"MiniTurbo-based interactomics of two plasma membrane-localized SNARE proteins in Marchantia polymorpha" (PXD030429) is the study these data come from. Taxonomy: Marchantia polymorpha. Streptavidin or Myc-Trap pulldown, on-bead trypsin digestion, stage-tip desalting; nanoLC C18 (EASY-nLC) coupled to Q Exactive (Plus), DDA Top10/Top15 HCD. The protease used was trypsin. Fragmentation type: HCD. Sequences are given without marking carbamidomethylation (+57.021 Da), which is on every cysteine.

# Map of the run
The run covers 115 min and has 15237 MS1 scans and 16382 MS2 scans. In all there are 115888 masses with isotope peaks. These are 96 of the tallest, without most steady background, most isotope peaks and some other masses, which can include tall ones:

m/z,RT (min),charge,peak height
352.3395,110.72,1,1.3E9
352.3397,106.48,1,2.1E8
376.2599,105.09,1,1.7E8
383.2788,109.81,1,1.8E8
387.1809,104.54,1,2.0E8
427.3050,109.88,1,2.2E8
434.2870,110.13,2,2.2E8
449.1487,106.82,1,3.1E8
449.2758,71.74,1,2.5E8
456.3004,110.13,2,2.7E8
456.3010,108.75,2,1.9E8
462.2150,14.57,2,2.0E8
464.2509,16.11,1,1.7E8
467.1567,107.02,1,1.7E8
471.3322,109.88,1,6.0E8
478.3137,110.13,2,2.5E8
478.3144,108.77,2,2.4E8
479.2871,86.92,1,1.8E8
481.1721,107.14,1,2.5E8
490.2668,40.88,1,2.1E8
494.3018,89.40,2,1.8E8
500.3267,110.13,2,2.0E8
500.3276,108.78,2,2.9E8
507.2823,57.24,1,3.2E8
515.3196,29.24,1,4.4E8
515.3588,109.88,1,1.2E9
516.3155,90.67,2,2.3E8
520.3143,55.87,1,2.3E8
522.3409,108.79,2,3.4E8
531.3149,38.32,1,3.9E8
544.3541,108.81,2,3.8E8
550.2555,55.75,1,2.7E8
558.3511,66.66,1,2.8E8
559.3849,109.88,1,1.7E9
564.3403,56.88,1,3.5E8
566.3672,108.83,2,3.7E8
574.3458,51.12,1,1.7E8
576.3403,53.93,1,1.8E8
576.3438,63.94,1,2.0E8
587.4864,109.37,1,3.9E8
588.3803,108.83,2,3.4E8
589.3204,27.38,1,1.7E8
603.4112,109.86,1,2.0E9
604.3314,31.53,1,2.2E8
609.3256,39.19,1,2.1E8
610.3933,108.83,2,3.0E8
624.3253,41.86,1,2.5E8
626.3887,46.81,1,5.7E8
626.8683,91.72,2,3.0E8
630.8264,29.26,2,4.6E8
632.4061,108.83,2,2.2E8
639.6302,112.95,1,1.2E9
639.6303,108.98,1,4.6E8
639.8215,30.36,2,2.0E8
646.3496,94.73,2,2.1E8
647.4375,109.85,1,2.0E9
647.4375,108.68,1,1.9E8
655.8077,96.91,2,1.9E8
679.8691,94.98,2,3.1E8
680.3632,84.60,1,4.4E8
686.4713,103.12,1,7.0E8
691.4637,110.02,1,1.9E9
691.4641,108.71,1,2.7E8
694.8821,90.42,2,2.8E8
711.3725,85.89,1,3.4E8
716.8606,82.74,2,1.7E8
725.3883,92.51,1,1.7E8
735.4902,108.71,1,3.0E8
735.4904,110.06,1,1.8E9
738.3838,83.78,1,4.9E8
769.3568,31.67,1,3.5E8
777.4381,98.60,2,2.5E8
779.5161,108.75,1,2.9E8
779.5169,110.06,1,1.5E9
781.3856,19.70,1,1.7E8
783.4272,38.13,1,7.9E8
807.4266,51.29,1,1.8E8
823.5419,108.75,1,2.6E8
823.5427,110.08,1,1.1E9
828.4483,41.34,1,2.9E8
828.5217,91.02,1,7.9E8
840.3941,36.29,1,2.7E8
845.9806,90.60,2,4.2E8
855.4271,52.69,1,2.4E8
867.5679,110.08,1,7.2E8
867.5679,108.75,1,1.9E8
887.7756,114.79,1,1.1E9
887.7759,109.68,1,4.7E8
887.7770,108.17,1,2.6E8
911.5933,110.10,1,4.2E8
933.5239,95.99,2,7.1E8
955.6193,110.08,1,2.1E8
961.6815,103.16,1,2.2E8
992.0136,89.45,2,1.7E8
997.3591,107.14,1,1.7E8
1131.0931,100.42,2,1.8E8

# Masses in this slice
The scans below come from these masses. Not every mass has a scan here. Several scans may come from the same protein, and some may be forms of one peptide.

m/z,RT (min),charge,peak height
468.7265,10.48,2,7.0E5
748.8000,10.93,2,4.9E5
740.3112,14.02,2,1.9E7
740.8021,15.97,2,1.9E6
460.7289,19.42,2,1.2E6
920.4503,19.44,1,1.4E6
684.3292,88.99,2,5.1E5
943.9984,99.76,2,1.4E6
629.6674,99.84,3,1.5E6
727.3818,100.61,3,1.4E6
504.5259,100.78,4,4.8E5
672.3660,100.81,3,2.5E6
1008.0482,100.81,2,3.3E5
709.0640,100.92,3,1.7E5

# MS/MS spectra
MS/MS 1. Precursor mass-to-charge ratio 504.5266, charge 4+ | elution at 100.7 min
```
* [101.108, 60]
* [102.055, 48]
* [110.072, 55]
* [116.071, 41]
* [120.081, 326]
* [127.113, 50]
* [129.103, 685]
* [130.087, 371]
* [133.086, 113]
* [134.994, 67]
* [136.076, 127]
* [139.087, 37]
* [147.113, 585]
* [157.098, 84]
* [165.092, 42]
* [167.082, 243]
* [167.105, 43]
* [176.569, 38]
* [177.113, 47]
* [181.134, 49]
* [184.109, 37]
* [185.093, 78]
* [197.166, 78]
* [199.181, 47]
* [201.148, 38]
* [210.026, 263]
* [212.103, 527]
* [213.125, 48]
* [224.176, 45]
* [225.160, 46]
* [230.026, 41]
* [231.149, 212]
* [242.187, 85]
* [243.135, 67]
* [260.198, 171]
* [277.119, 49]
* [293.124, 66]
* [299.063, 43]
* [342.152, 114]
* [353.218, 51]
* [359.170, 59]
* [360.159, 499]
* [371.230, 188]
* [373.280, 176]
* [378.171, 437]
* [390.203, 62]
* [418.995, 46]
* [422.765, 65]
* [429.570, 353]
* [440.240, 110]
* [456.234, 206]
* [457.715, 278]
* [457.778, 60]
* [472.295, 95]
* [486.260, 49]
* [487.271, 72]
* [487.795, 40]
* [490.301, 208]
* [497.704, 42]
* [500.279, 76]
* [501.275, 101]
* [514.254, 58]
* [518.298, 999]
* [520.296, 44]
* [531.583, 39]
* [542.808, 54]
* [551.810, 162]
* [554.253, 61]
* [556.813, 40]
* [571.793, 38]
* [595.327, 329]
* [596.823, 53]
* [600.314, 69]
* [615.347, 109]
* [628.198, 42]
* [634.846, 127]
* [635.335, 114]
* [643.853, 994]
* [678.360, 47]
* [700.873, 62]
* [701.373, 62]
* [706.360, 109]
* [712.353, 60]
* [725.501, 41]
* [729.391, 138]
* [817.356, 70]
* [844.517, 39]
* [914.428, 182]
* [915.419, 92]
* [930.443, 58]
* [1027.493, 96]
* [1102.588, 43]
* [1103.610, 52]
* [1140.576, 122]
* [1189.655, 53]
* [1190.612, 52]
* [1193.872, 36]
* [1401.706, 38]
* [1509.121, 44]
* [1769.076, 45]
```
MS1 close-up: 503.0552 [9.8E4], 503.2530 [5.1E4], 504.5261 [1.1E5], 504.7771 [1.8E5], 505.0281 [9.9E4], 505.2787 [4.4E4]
Putative peptide: KIEFPNPSEESRLDILK, 99%
From: AAA+ ATPase domain-containing protein (AXG93_1923s1250, A0A176VCD4)
What each peak is:
518.298,b4
643.853,y11++
129.103,y1-H2O
147.113,y1
212.103,int. PN
130.087,y1-NH3
429.570,y11+++
595.327,y10++
120.081,F immonium
167.082,int. PS-H2O
490.301,a4
371.230,b3
373.280,y3
260.198,y2
551.810,y9++
729.391,b6
634.846,y11-H2O++
635.335,y11-NH3++
615.347,b5
501.275,b4-NH3
242.187,b2
157.098,int. PS-CO
185.093,int. PS
243.135,int. IE
422.765,y7++
701.373,y12++ M+1
390.203,int. IEF
700.873,y12++
101.108,a1
359.170,int. FPN
542.808,y9-H2O++
1189.655,y10
353.218,b3-H2O
277.119,int. EF
102.055,E immonium
177.113,b3-H2O++
225.160,b2-NH3
224.176,b2-H2O
844.517,y7
184.109,int. PN-CO

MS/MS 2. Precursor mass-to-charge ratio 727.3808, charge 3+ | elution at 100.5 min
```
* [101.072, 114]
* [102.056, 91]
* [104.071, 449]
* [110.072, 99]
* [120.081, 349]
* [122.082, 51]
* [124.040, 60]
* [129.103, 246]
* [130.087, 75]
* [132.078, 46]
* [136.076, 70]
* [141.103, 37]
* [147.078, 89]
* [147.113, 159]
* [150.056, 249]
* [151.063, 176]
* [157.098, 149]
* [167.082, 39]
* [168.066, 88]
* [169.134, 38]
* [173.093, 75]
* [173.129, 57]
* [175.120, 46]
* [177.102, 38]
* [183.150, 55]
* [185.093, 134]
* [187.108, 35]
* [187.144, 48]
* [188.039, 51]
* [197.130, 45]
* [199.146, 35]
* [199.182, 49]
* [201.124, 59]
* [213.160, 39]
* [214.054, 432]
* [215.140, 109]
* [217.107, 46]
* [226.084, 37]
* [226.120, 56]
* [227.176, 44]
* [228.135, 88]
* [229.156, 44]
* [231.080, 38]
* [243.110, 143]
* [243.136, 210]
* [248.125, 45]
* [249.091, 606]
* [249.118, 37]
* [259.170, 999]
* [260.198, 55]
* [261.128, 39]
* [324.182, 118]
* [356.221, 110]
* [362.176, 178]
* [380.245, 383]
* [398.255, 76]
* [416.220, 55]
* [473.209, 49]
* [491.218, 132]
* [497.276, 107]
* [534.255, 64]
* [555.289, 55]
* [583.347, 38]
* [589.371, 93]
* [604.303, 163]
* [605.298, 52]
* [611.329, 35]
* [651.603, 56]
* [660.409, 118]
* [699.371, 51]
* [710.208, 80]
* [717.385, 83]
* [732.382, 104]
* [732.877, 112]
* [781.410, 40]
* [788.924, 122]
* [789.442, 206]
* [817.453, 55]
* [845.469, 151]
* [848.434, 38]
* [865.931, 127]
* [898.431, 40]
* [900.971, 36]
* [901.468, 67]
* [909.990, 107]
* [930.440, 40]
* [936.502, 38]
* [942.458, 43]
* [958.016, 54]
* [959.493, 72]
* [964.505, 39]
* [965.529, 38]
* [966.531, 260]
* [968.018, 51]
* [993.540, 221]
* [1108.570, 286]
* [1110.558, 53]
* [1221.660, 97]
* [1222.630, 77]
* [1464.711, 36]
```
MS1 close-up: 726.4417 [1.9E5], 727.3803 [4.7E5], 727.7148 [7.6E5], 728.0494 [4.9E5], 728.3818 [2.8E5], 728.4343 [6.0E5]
Putative peptide: TM[+15.9949]LELLNQLDGFEASNKIK, 99%
From: AAA+ ATPase domain-containing protein (AXG93_1923s1250, A0A176VCD4)
What each peak is:
249.091,b2
120.081,F immonium
1108.570,y10
966.531,y17++
129.103,y1-H2O
993.540,y9
789.442,y7
362.176,b3
604.303,b5
147.113,y1
845.469,y15++
185.093,b2-CH4SO
491.218,b4
788.924,y14++
660.409,y6
101.072,Q immonium
732.877,y13++ M+1
356.221,int. LEL
497.276,y9++
909.990,y16++
732.382,y13++
1221.660,y11
589.371,y5
102.056,E immonium
717.385,b6
130.087,y1-NH3
959.493,b8
901.468,y16-NH3++
260.198,y2
958.016,y17-NH3++
699.371,b6-H2O
473.209,b4-H2O
942.458,b8-NH3
231.080,b2-H2O
611.329,y11++

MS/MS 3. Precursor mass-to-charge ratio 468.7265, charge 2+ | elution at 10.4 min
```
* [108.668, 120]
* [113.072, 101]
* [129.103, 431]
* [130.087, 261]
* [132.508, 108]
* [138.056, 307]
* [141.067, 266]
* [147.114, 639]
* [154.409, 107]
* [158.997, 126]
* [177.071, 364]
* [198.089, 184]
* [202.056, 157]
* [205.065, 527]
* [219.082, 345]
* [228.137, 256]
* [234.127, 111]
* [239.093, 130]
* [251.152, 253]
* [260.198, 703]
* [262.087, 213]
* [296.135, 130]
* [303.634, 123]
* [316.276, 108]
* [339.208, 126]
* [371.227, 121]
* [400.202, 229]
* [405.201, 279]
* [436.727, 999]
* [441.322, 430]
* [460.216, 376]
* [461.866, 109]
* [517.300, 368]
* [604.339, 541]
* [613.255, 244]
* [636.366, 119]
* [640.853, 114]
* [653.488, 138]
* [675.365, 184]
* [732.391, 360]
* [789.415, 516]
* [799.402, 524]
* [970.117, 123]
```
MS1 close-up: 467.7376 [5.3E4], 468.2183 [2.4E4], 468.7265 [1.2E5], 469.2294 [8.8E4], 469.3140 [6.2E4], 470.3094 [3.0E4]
Putative peptide: M[+15.9949]GGASGAELK, 99%
From: AAA+ ATPase domain-containing protein (AXG93_1923s1250, A0A176VCD4)
What each peak is:
436.727,p-CH4SO++
260.198,y2
147.114,y1
604.339,y6
205.065,b2
789.415,y9
129.103,y1-H2O
460.216,p-NH3++
517.300,y5
177.071,a2
732.391,y8
141.067,b2-CH4SO
130.087,y1-NH3
262.087,b3
675.365,y7
198.089,b3-CH4SO
371.227,y3-H2O

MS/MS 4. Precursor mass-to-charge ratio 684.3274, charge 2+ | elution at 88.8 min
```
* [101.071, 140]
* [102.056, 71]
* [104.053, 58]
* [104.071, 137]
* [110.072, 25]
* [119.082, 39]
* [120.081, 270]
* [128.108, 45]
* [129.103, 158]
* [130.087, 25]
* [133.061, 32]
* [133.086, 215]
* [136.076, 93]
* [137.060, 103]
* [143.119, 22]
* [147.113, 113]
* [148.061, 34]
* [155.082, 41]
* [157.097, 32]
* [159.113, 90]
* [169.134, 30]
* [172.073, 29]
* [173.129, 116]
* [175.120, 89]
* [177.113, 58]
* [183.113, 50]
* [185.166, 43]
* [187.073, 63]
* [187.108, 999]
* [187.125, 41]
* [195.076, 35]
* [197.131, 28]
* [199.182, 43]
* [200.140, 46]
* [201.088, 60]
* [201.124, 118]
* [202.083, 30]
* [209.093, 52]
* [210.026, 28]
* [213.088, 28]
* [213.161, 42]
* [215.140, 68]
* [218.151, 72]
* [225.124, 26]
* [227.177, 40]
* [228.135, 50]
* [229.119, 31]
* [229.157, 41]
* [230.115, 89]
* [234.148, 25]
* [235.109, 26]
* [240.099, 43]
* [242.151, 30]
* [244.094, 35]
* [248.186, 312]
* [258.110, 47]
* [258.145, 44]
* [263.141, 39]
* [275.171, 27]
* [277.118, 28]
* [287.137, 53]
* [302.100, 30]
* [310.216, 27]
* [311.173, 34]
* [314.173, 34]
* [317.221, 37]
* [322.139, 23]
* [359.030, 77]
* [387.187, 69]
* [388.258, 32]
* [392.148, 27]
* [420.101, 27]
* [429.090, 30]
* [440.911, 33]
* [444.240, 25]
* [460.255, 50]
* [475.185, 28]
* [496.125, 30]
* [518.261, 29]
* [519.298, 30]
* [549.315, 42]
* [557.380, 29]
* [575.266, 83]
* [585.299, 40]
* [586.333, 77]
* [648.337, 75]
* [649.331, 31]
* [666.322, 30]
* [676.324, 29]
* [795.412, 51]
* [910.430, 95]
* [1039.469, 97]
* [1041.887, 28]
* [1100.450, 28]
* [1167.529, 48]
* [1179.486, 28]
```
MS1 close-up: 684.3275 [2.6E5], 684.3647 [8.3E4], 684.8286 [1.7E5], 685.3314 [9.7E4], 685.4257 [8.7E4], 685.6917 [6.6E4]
Putative peptide: VTQEDFEMAVAK, 99%
From: AAA+ ATPase domain-containing protein (AXG93_1923s1250, A0A176VCD4)
What each peak is:
120.081,F immonium
129.103,y1-H2O
101.071,Q immonium
201.124,b2
173.129,a2
147.113,y1
1039.469,y9
910.430,y8
575.266,y10-H2O++
648.337,y6
218.151,y2
102.056,E immonium
104.053,M immonium
795.412,y7
183.113,b2-H2O
1167.529,y10
200.140,y2-H2O
317.221,y3
311.173,b3-H2O
388.258,y4
519.298,y5
242.151,int. AVA
392.148,int. EDF
130.087,y1-NH3

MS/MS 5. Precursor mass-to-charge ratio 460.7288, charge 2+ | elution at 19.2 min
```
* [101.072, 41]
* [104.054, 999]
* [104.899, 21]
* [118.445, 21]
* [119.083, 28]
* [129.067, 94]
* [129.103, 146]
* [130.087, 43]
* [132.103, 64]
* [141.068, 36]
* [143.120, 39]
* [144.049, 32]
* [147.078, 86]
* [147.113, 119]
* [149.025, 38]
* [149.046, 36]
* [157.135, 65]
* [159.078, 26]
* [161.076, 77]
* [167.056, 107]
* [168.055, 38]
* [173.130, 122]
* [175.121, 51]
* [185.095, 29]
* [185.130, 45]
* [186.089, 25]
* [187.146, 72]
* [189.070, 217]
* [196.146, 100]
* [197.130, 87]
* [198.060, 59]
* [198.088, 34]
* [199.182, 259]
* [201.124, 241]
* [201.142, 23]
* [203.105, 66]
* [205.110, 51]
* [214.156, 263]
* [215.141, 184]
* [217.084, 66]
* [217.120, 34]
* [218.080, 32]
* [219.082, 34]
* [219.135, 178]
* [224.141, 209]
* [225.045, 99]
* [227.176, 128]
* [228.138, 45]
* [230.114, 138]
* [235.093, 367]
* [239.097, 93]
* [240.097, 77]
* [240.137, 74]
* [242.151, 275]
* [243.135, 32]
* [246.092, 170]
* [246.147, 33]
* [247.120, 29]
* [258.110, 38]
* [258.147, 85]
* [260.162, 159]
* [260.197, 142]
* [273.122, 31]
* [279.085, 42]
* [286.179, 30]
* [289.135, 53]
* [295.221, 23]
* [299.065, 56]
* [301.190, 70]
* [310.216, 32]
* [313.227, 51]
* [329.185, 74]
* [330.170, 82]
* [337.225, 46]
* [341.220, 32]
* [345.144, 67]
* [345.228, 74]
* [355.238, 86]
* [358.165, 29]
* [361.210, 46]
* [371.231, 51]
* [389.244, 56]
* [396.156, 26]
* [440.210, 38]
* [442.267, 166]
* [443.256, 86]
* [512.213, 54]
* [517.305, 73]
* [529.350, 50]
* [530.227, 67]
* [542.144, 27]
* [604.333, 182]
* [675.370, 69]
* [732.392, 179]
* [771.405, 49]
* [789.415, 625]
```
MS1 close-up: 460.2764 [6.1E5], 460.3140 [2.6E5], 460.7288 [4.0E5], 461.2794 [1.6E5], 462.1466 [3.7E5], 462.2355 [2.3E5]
Compared with scan 3, this peptide measures about 16.00 Da lighter. Recurring here: that scan's y1, y2, y5, y6, y7, y8 and y9. Shifted by that mass: that scan's b2 to 189.070, b3 to 246.092.
Putative peptide: MGGASGAELK, 99%
From: AAA+ ATPase domain-containing protein (AXG93_1923s1250, A0A176VCD4)
What each peak is:
104.054,M immonium
789.415,y9
189.070,b2
604.333,y6
732.392,y8
246.092,b3
442.267,y4-H2O
129.103,y1-H2O
260.197,y2
147.113,y1
443.256,y4-NH3
240.097,int. GAE-H2O
161.076,a2
329.185,y7-H2O++
517.305,y5
675.370,y7
345.144,int. SGAE
389.244,y3
371.231,y3-H2O
771.405,y9-H2O
130.087,y1-NH3
258.110,int. GAE
273.122,int. GGAS
186.089,int. GGA

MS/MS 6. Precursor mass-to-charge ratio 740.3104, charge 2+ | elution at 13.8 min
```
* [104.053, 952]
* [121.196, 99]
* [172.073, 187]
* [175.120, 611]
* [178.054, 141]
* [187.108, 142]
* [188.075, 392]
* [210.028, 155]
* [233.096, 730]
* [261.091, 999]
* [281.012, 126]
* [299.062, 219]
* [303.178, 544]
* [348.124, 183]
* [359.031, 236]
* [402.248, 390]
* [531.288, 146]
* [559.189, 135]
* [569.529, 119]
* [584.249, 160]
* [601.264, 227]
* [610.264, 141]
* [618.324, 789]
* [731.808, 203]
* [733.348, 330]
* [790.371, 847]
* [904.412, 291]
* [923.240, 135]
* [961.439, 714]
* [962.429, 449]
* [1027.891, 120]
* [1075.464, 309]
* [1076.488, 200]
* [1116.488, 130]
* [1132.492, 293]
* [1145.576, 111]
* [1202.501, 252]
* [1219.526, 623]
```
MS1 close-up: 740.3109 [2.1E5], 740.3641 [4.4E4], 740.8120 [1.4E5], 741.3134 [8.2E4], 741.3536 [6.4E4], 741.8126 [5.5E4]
Putative peptide: MESGNGNGDSEVQR, 99%
From: AAA+ ATPase domain-containing protein (AXG93_1923s1250, A0A176VCD4)
What each peak is:
261.091,b2
104.053,M immonium
790.371,y7
618.324,y5
233.096,a2
961.439,y9
1219.526,y12
175.120,y1
303.178,y2
402.248,y3
733.348,y6
1075.464,y10
1132.492,y11
904.412,y8
1202.501,y12-NH3
601.264,y12-H2O++
731.808,p-NH3++
172.073,int. GN
348.124,b3
531.288,y4
610.264,y12++
559.189,b6-NH3

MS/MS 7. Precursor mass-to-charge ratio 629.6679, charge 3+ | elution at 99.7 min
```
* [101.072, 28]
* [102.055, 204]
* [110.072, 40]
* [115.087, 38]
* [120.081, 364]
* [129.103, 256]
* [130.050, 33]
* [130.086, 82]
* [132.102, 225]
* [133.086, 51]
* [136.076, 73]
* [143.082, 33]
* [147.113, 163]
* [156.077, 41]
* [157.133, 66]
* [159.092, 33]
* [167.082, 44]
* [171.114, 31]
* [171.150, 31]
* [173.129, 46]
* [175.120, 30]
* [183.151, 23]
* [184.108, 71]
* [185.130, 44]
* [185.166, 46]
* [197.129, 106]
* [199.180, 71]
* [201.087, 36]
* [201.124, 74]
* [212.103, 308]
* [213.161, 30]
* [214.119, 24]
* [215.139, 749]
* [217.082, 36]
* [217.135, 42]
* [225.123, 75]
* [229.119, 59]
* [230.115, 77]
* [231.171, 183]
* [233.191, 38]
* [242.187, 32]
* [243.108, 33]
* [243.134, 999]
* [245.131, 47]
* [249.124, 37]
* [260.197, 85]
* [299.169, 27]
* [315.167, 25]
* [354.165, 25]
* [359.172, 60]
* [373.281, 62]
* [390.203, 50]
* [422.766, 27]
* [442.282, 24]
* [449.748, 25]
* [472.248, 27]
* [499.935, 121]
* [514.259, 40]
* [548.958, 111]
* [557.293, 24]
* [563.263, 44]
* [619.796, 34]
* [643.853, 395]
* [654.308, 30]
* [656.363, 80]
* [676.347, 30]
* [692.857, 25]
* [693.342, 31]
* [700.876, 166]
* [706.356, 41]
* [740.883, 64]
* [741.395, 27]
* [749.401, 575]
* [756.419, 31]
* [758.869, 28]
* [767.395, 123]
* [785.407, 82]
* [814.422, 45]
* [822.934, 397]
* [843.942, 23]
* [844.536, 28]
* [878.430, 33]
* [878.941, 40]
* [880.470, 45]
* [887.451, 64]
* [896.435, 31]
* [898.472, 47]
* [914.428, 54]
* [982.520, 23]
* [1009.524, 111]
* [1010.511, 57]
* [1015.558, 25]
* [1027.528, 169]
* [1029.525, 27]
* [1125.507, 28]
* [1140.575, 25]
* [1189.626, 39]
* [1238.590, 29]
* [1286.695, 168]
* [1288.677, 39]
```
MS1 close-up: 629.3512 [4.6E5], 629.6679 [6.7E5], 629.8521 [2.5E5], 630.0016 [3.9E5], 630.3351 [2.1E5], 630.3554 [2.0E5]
Relative to scan 1, the neutral mass is about 128.10 Da lighter. The peaks in common include scan 1's y1, y2, y3, y7++, y11++ and y12++. Shifted by that mass: that scan's b3 to 243.134 (b2 here), b4 to 390.203 (b3 here).
Putative peptide: IEFPNPSEESRLDILK, 99%
From: AAA+ ATPase domain-containing protein (AXG93_1923s1250, A0A176VCD4)
What each peak is:
243.134,b2
215.139,a2
749.401,y13++
822.934,y14++
643.853,y11++
120.081,F immonium
212.103,int. PN
129.103,y1-H2O
102.055,E immonium
1286.695,y11
700.876,y12++
147.113,y1
499.935,y13+++
548.958,y14+++
260.197,y2
130.086,y1-NH3
225.123,b2-H2O
201.124,int. LD-CO
184.108,int. PN-CO
887.451,y15++
740.883,y13-NH3++
373.281,y3
359.172,int. FPN
229.119,int. LD
914.428,b8
390.203,b3
245.131,int. FP
814.422,y14-NH3++
217.135,int. FP-CO
878.941,y15-NH3++
217.082,int. SE
242.187,y2-H2O
422.766,y7++

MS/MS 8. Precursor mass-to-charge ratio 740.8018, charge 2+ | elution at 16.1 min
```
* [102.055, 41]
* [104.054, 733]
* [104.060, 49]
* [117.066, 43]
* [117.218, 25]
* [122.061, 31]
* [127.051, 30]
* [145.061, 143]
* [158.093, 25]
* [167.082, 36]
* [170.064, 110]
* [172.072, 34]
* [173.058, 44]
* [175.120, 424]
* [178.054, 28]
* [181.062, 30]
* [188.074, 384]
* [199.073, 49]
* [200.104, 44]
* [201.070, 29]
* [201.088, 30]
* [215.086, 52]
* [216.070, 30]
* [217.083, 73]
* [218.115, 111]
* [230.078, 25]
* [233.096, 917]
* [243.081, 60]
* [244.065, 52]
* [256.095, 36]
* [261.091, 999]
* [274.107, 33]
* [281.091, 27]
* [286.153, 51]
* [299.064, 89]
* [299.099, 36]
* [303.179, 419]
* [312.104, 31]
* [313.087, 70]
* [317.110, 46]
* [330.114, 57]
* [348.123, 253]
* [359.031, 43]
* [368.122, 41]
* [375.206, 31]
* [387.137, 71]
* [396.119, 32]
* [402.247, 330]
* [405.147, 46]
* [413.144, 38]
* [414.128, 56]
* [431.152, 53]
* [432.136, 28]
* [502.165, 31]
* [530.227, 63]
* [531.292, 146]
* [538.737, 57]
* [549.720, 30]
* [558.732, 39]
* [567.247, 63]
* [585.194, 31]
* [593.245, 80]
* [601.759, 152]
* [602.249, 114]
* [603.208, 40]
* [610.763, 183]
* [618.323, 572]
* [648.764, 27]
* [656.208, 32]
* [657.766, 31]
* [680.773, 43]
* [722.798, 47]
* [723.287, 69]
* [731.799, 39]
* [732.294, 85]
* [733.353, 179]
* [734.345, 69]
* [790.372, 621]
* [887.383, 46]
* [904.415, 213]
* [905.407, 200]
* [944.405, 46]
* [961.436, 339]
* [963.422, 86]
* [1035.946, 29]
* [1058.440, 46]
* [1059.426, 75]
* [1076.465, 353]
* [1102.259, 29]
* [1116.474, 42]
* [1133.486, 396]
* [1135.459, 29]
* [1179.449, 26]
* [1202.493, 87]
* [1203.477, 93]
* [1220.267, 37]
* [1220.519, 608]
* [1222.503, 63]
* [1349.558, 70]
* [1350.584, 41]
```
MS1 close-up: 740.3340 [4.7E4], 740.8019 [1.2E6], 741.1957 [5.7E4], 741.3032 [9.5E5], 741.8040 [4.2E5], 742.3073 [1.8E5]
Relative to scan 6, this peptide measures about 0.98 Da heavier. Recurring here: that scan's y2, y3, y4, y5, y6, y7, y8 and y9. Moved by the same mass, divided by the ion's charge: that scan's y10 to 1076.465, y11 to 1133.486, y12 to 1220.519, y12++ to 610.763.
Putative peptide: MESGN[+0.9840]GNGDSEVQR, 99%
From: AAA+ ATPase domain-containing protein (AXG93_1923s1250, A0A176VCD4)
What each peak is:
261.091,b2
233.096,a2
104.054,M immonium
790.372,y7
1220.519,y12
618.323,y5
175.120,y1
303.179,y2
1133.486,y11
1076.465,y10
961.436,y9
402.247,y3
348.123,b3
904.415,y8
610.763,y12++
733.353,y6
601.759,y12-H2O++
531.292,y4
145.061,int. SG
602.249,y12-NH3++
732.294,p-NH3++
217.083,int. ES
387.137,b4-H2O
1349.558,y13
530.227,y10-NH3++
567.247,y11++
243.081,b2-H2O
330.114,b3-H2O
538.737,y10++
286.153,y2-NH3
199.073,int. ES-H2O
944.405,y9-NH3
887.383,y8-NH3
317.110,int. SGN[+0.9840]G
405.147,b4
173.058,int. GN[+0.9840]
117.066,int. SG-CO
102.055,E immonium
731.799,p-H2O++
558.732,y11-NH3++
256.095,int. ESG-H2O
172.072,int. GN
274.107,int. ESG
502.165,b5-H2O
127.051,int. SG-H2O
158.093,y1-NH3
230.078,int. GN[+0.9840]G

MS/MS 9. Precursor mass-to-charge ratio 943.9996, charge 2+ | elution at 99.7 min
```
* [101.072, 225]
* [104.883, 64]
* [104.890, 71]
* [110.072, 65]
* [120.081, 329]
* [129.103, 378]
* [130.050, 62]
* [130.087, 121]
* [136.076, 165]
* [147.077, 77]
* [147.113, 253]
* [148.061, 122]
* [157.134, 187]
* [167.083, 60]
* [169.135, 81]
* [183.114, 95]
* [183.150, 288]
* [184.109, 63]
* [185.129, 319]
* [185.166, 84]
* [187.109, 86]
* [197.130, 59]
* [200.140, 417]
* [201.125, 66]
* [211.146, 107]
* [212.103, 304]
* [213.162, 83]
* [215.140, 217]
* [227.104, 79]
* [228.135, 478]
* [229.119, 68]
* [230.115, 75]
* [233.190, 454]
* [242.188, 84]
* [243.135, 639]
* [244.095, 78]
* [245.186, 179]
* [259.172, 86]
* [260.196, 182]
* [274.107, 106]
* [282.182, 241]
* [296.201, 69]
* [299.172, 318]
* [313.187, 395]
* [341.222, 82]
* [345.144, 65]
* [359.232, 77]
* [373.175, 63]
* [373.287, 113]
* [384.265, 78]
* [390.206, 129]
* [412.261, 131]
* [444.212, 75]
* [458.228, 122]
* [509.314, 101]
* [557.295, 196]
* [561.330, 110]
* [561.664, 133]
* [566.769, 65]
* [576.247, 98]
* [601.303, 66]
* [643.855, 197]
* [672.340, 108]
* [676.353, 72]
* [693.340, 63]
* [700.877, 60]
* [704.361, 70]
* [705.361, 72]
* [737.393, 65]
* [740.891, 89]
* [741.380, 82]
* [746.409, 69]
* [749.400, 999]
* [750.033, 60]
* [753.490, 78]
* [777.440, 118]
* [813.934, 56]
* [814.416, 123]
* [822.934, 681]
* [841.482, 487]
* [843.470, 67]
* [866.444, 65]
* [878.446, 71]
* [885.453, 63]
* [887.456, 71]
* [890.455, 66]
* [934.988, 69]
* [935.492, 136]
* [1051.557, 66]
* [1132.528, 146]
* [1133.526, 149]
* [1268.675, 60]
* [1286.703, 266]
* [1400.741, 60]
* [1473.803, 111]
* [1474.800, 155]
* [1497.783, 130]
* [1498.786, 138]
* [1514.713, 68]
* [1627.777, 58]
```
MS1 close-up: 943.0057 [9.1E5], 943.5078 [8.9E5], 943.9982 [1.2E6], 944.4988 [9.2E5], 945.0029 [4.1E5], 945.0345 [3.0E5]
Same neutral mass as scan 7, at another charge and at about the same time. The peaks in common include scan 7's y2, y3, y11, y11++, y12++, y13++, y14++ and y15++.
Putative peptide: IEFPNPSEESRLDILK, 99%
From: AAA+ ATPase domain-containing protein (AXG93_1923s1250, A0A176VCD4)
What each peak is:
749.400,y13++
822.934,y14++
243.135,b2
129.103,y1-H2O
120.081,F immonium
1286.703,y11
147.113,y1
215.140,a2
643.855,y11++
260.196,y2
1498.786,y13 M+1
935.492,p-NH3++
1497.783,y13
390.206,b3
814.416,b14++
130.087,y1-NH3
373.287,y3
740.891,y13-NH3++
242.188,y2-H2O
887.456,y15++
878.446,y15-H2O++
934.988,p-H2O++
1514.713,b13
601.303,b5
1268.675,y11-H2O
1400.741,y12
700.877,y12++
1627.777,b14
813.934,y14-H2O++

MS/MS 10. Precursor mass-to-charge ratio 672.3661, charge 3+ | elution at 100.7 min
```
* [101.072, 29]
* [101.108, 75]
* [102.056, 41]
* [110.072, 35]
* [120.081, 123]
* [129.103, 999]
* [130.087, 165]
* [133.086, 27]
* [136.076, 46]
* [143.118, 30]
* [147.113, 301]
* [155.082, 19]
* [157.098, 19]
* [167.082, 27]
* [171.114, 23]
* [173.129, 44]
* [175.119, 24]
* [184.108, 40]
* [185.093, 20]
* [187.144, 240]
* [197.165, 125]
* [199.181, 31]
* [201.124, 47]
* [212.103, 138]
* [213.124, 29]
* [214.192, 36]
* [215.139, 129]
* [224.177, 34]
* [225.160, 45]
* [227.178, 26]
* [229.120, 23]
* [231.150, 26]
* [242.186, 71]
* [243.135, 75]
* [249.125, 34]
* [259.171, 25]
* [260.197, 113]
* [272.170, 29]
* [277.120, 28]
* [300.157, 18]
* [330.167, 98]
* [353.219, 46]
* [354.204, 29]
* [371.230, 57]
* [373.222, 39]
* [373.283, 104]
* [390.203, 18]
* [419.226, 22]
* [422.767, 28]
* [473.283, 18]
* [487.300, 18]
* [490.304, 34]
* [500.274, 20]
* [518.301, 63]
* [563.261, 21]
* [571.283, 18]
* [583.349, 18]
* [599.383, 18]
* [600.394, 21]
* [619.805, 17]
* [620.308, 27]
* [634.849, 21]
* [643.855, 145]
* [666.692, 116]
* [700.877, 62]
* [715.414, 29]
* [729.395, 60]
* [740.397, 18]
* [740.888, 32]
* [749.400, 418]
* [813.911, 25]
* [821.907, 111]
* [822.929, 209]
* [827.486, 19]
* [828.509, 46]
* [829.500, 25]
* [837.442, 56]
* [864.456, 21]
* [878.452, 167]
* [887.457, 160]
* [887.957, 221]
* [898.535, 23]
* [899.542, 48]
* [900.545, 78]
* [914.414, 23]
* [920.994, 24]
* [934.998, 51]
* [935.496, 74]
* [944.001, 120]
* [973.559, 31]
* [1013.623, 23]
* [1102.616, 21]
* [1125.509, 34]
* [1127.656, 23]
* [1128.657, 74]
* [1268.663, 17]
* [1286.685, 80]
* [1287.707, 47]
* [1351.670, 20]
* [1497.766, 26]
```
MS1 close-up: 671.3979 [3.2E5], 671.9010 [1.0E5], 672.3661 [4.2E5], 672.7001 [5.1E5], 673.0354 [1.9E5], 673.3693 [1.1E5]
The same neutral mass as scan 1, in a different charge state and at about the same time. The peaks in common include scan 1's b4, b6, y1, y2, y3, y7++, y11++ and y12++.
Putative peptide: KIEFPNPSEESRLDILK, 99%
From: AAA+ ATPase domain-containing protein (AXG93_1923s1250, A0A176VCD4)
What each peak is:
129.103,y1-H2O
749.400,y13++
147.113,y1
187.144,y3++
887.957,y15++ M+1
822.929,y14++
878.452,b15++
130.087,y1-NH3
887.457,y15++
643.855,y11++
212.103,int. PN
215.139,int. IE-CO
120.081,F immonium
944.001,y16++
666.692,p-NH3+++
260.197,y2
821.907,b14++
373.283,y3
1286.685,y11
243.135,int. IE
101.108,a1
935.496,y16-NH3++
242.186,b2
518.301,b4
700.877,y12++
729.395,b6
371.230,b3
934.998,b16++
201.124,int. LD-CO
353.219,b3-H2O
225.160,b2-NH3
102.056,E immonium
184.108,int. PN-CO
214.192,a2
249.125,int. EF-CO
224.177,b2-H2O
490.304,a4
740.888,y13-NH3++
973.559,y8
199.181,int. IL-CO
354.204,b3-NH3
422.767,y7++
277.120,int. EF
167.082,int. PS-H2O
227.178,int. IL
229.120,int. LD
634.849,y11-H2O++
1102.616,y9
185.093,int. PS
157.098,int. PS-CO
740.397,y13-H2O++
390.203,int. IEF

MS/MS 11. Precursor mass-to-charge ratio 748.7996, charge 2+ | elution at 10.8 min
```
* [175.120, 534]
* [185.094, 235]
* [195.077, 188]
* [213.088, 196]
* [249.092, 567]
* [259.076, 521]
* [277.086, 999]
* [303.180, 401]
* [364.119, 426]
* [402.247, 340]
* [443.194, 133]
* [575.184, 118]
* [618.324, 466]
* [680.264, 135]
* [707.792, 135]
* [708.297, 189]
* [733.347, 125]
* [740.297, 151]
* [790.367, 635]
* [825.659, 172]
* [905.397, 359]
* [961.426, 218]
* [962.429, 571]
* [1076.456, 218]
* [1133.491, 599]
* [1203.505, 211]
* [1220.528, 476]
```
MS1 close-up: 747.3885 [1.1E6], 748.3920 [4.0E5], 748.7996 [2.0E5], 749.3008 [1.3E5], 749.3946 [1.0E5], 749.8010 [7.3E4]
Relative to scan 8, the neutral mass is about 16.00 Da heavier. Recurring here: scan 8's y2, y3, y5, y6, y7, y10, y11 and y12. Moved by the same mass: scan 8's b2 to 277.086, b3 to 364.119.
Putative peptide: M[+15.9949]ESGNGN[+0.9840]GDSEVQR, 95%
From: AAA+ ATPase domain-containing protein (AXG93_1923s1250, A0A176VCD4)
What each peak is:
277.086,b2
790.367,y7
1133.491,y11
962.429,y9
249.092,a2
175.120,y1
259.076,b2-H2O
1220.528,y12
618.324,y5
364.119,b3
303.180,y2
905.397,y8
402.247,y3
1076.456,y10
1203.505,y12-NH3
213.088,b2-CH4SO
740.297,p-NH3++
733.347,y6
575.184,b6-NH3

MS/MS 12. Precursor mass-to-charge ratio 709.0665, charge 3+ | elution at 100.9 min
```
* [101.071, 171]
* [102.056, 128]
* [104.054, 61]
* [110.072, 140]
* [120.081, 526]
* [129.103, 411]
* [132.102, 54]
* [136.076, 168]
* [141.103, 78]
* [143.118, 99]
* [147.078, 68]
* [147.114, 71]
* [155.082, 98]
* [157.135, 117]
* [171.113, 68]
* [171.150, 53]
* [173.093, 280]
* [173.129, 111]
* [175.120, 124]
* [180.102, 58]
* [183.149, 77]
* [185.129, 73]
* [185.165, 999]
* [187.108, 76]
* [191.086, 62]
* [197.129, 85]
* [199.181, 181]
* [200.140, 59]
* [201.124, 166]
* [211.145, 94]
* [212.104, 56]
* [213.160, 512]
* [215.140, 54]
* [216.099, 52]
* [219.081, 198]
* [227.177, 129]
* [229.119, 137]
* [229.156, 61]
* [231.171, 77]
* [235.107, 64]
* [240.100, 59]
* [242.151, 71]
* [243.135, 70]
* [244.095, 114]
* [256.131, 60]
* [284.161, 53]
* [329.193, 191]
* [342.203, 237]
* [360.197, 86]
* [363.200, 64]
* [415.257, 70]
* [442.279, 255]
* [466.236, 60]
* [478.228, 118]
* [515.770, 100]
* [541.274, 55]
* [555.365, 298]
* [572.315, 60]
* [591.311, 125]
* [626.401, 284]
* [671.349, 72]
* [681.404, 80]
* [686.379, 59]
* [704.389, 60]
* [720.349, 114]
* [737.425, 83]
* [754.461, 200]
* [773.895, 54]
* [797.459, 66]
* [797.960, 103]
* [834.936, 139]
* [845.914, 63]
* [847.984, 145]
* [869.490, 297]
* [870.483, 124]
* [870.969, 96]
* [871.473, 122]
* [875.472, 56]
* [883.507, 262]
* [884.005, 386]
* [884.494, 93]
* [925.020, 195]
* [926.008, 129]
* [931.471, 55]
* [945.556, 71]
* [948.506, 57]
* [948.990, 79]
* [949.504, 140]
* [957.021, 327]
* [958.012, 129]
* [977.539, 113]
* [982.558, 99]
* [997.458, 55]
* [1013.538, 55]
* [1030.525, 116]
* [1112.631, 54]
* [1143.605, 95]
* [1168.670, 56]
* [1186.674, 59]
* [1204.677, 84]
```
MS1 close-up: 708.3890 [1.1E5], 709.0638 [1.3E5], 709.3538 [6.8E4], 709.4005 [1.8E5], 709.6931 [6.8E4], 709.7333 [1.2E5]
Putative peptide: VLM[+15.9949]ATNRIDILDQALLRPG, 99%
From: AAA+ ATPase domain-containing protein (AXG93_1923s1250, A0A176VCD4)
What each peak is:
185.165,a2
213.160,b2
884.005,y16++ M+1
957.021,y17++
555.365,y5
869.490,y8
626.401,y6
173.093,y2
883.507,y16++
442.279,y4
342.203,int. IDI
754.461,y7
925.020,y17-CH4SO++
329.193,y3
101.071,Q immonium
847.984,y15++
797.960,y14++ M+1
515.770,b9++
155.082,y2-H2O
360.197,b3
737.425,y7-NH3
797.459,y14++
104.054,M immonium
572.315,b10++
948.506,y17-NH3++

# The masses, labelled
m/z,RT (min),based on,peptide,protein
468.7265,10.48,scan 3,M[+15.9949]GGASGAELK,AAA+ ATPase domain-containing protein (A0A176VCD4)
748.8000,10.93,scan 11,M[+15.9949]ESGNGN[+0.9840]GDSEVQR,AAA+ ATPase domain-containing protein (A0A176VCD4)
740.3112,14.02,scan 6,MESGNGNGDSEVQR,AAA+ ATPase domain-containing protein (A0A176VCD4)
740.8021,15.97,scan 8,MESGN[+0.9840]GNGDSEVQR,AAA+ ATPase domain-containing protein (A0A176VCD4)
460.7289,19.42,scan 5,MGGASGAELK,AAA+ ATPase domain-containing protein (A0A176VCD4)
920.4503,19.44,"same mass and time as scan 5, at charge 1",MGGASGAELK,AAA+ ATPase domain-containing protein (A0A176VCD4)
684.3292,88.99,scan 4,VTQEDFEMAVAK,AAA+ ATPase domain-containing protein (A0A176VCD4)
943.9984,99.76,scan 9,IEFPNPSEESRLDILK,AAA+ ATPase domain-containing protein (A0A176VCD4)
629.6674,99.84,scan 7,IEFPNPSEESRLDILK,AAA+ ATPase domain-containing protein (A0A176VCD4)
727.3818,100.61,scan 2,TM[+15.9949]LELLNQLDGFEASNKIK,AAA+ ATPase domain-containing protein (A0A176VCD4)
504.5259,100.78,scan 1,KIEFPNPSEESRLDILK,AAA+ ATPase domain-containing protein (A0A176VCD4)
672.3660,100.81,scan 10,KIEFPNPSEESRLDILK,AAA+ ATPase domain-containing protein (A0A176VCD4)
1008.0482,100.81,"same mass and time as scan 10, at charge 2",KIEFPNPSEESRLDILK,AAA+ ATPase domain-containing protein (A0A176VCD4)
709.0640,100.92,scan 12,VLM[+15.9949]ATNRIDILDQALLRPG,AAA+ ATPase domain-containing protein (A0A176VCD4)

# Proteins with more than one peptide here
- Scans 1, 2, 3, 4, 5, 6, 7, 8, 9, 10, 11 and 12: 7 peptides of AAA+ ATPase domain-containing protein (AXG93_1923s1250, A0A176VCD4). These scans cover residues 391-442, 447-463, 484-493 and 511-522 of its 539 residues.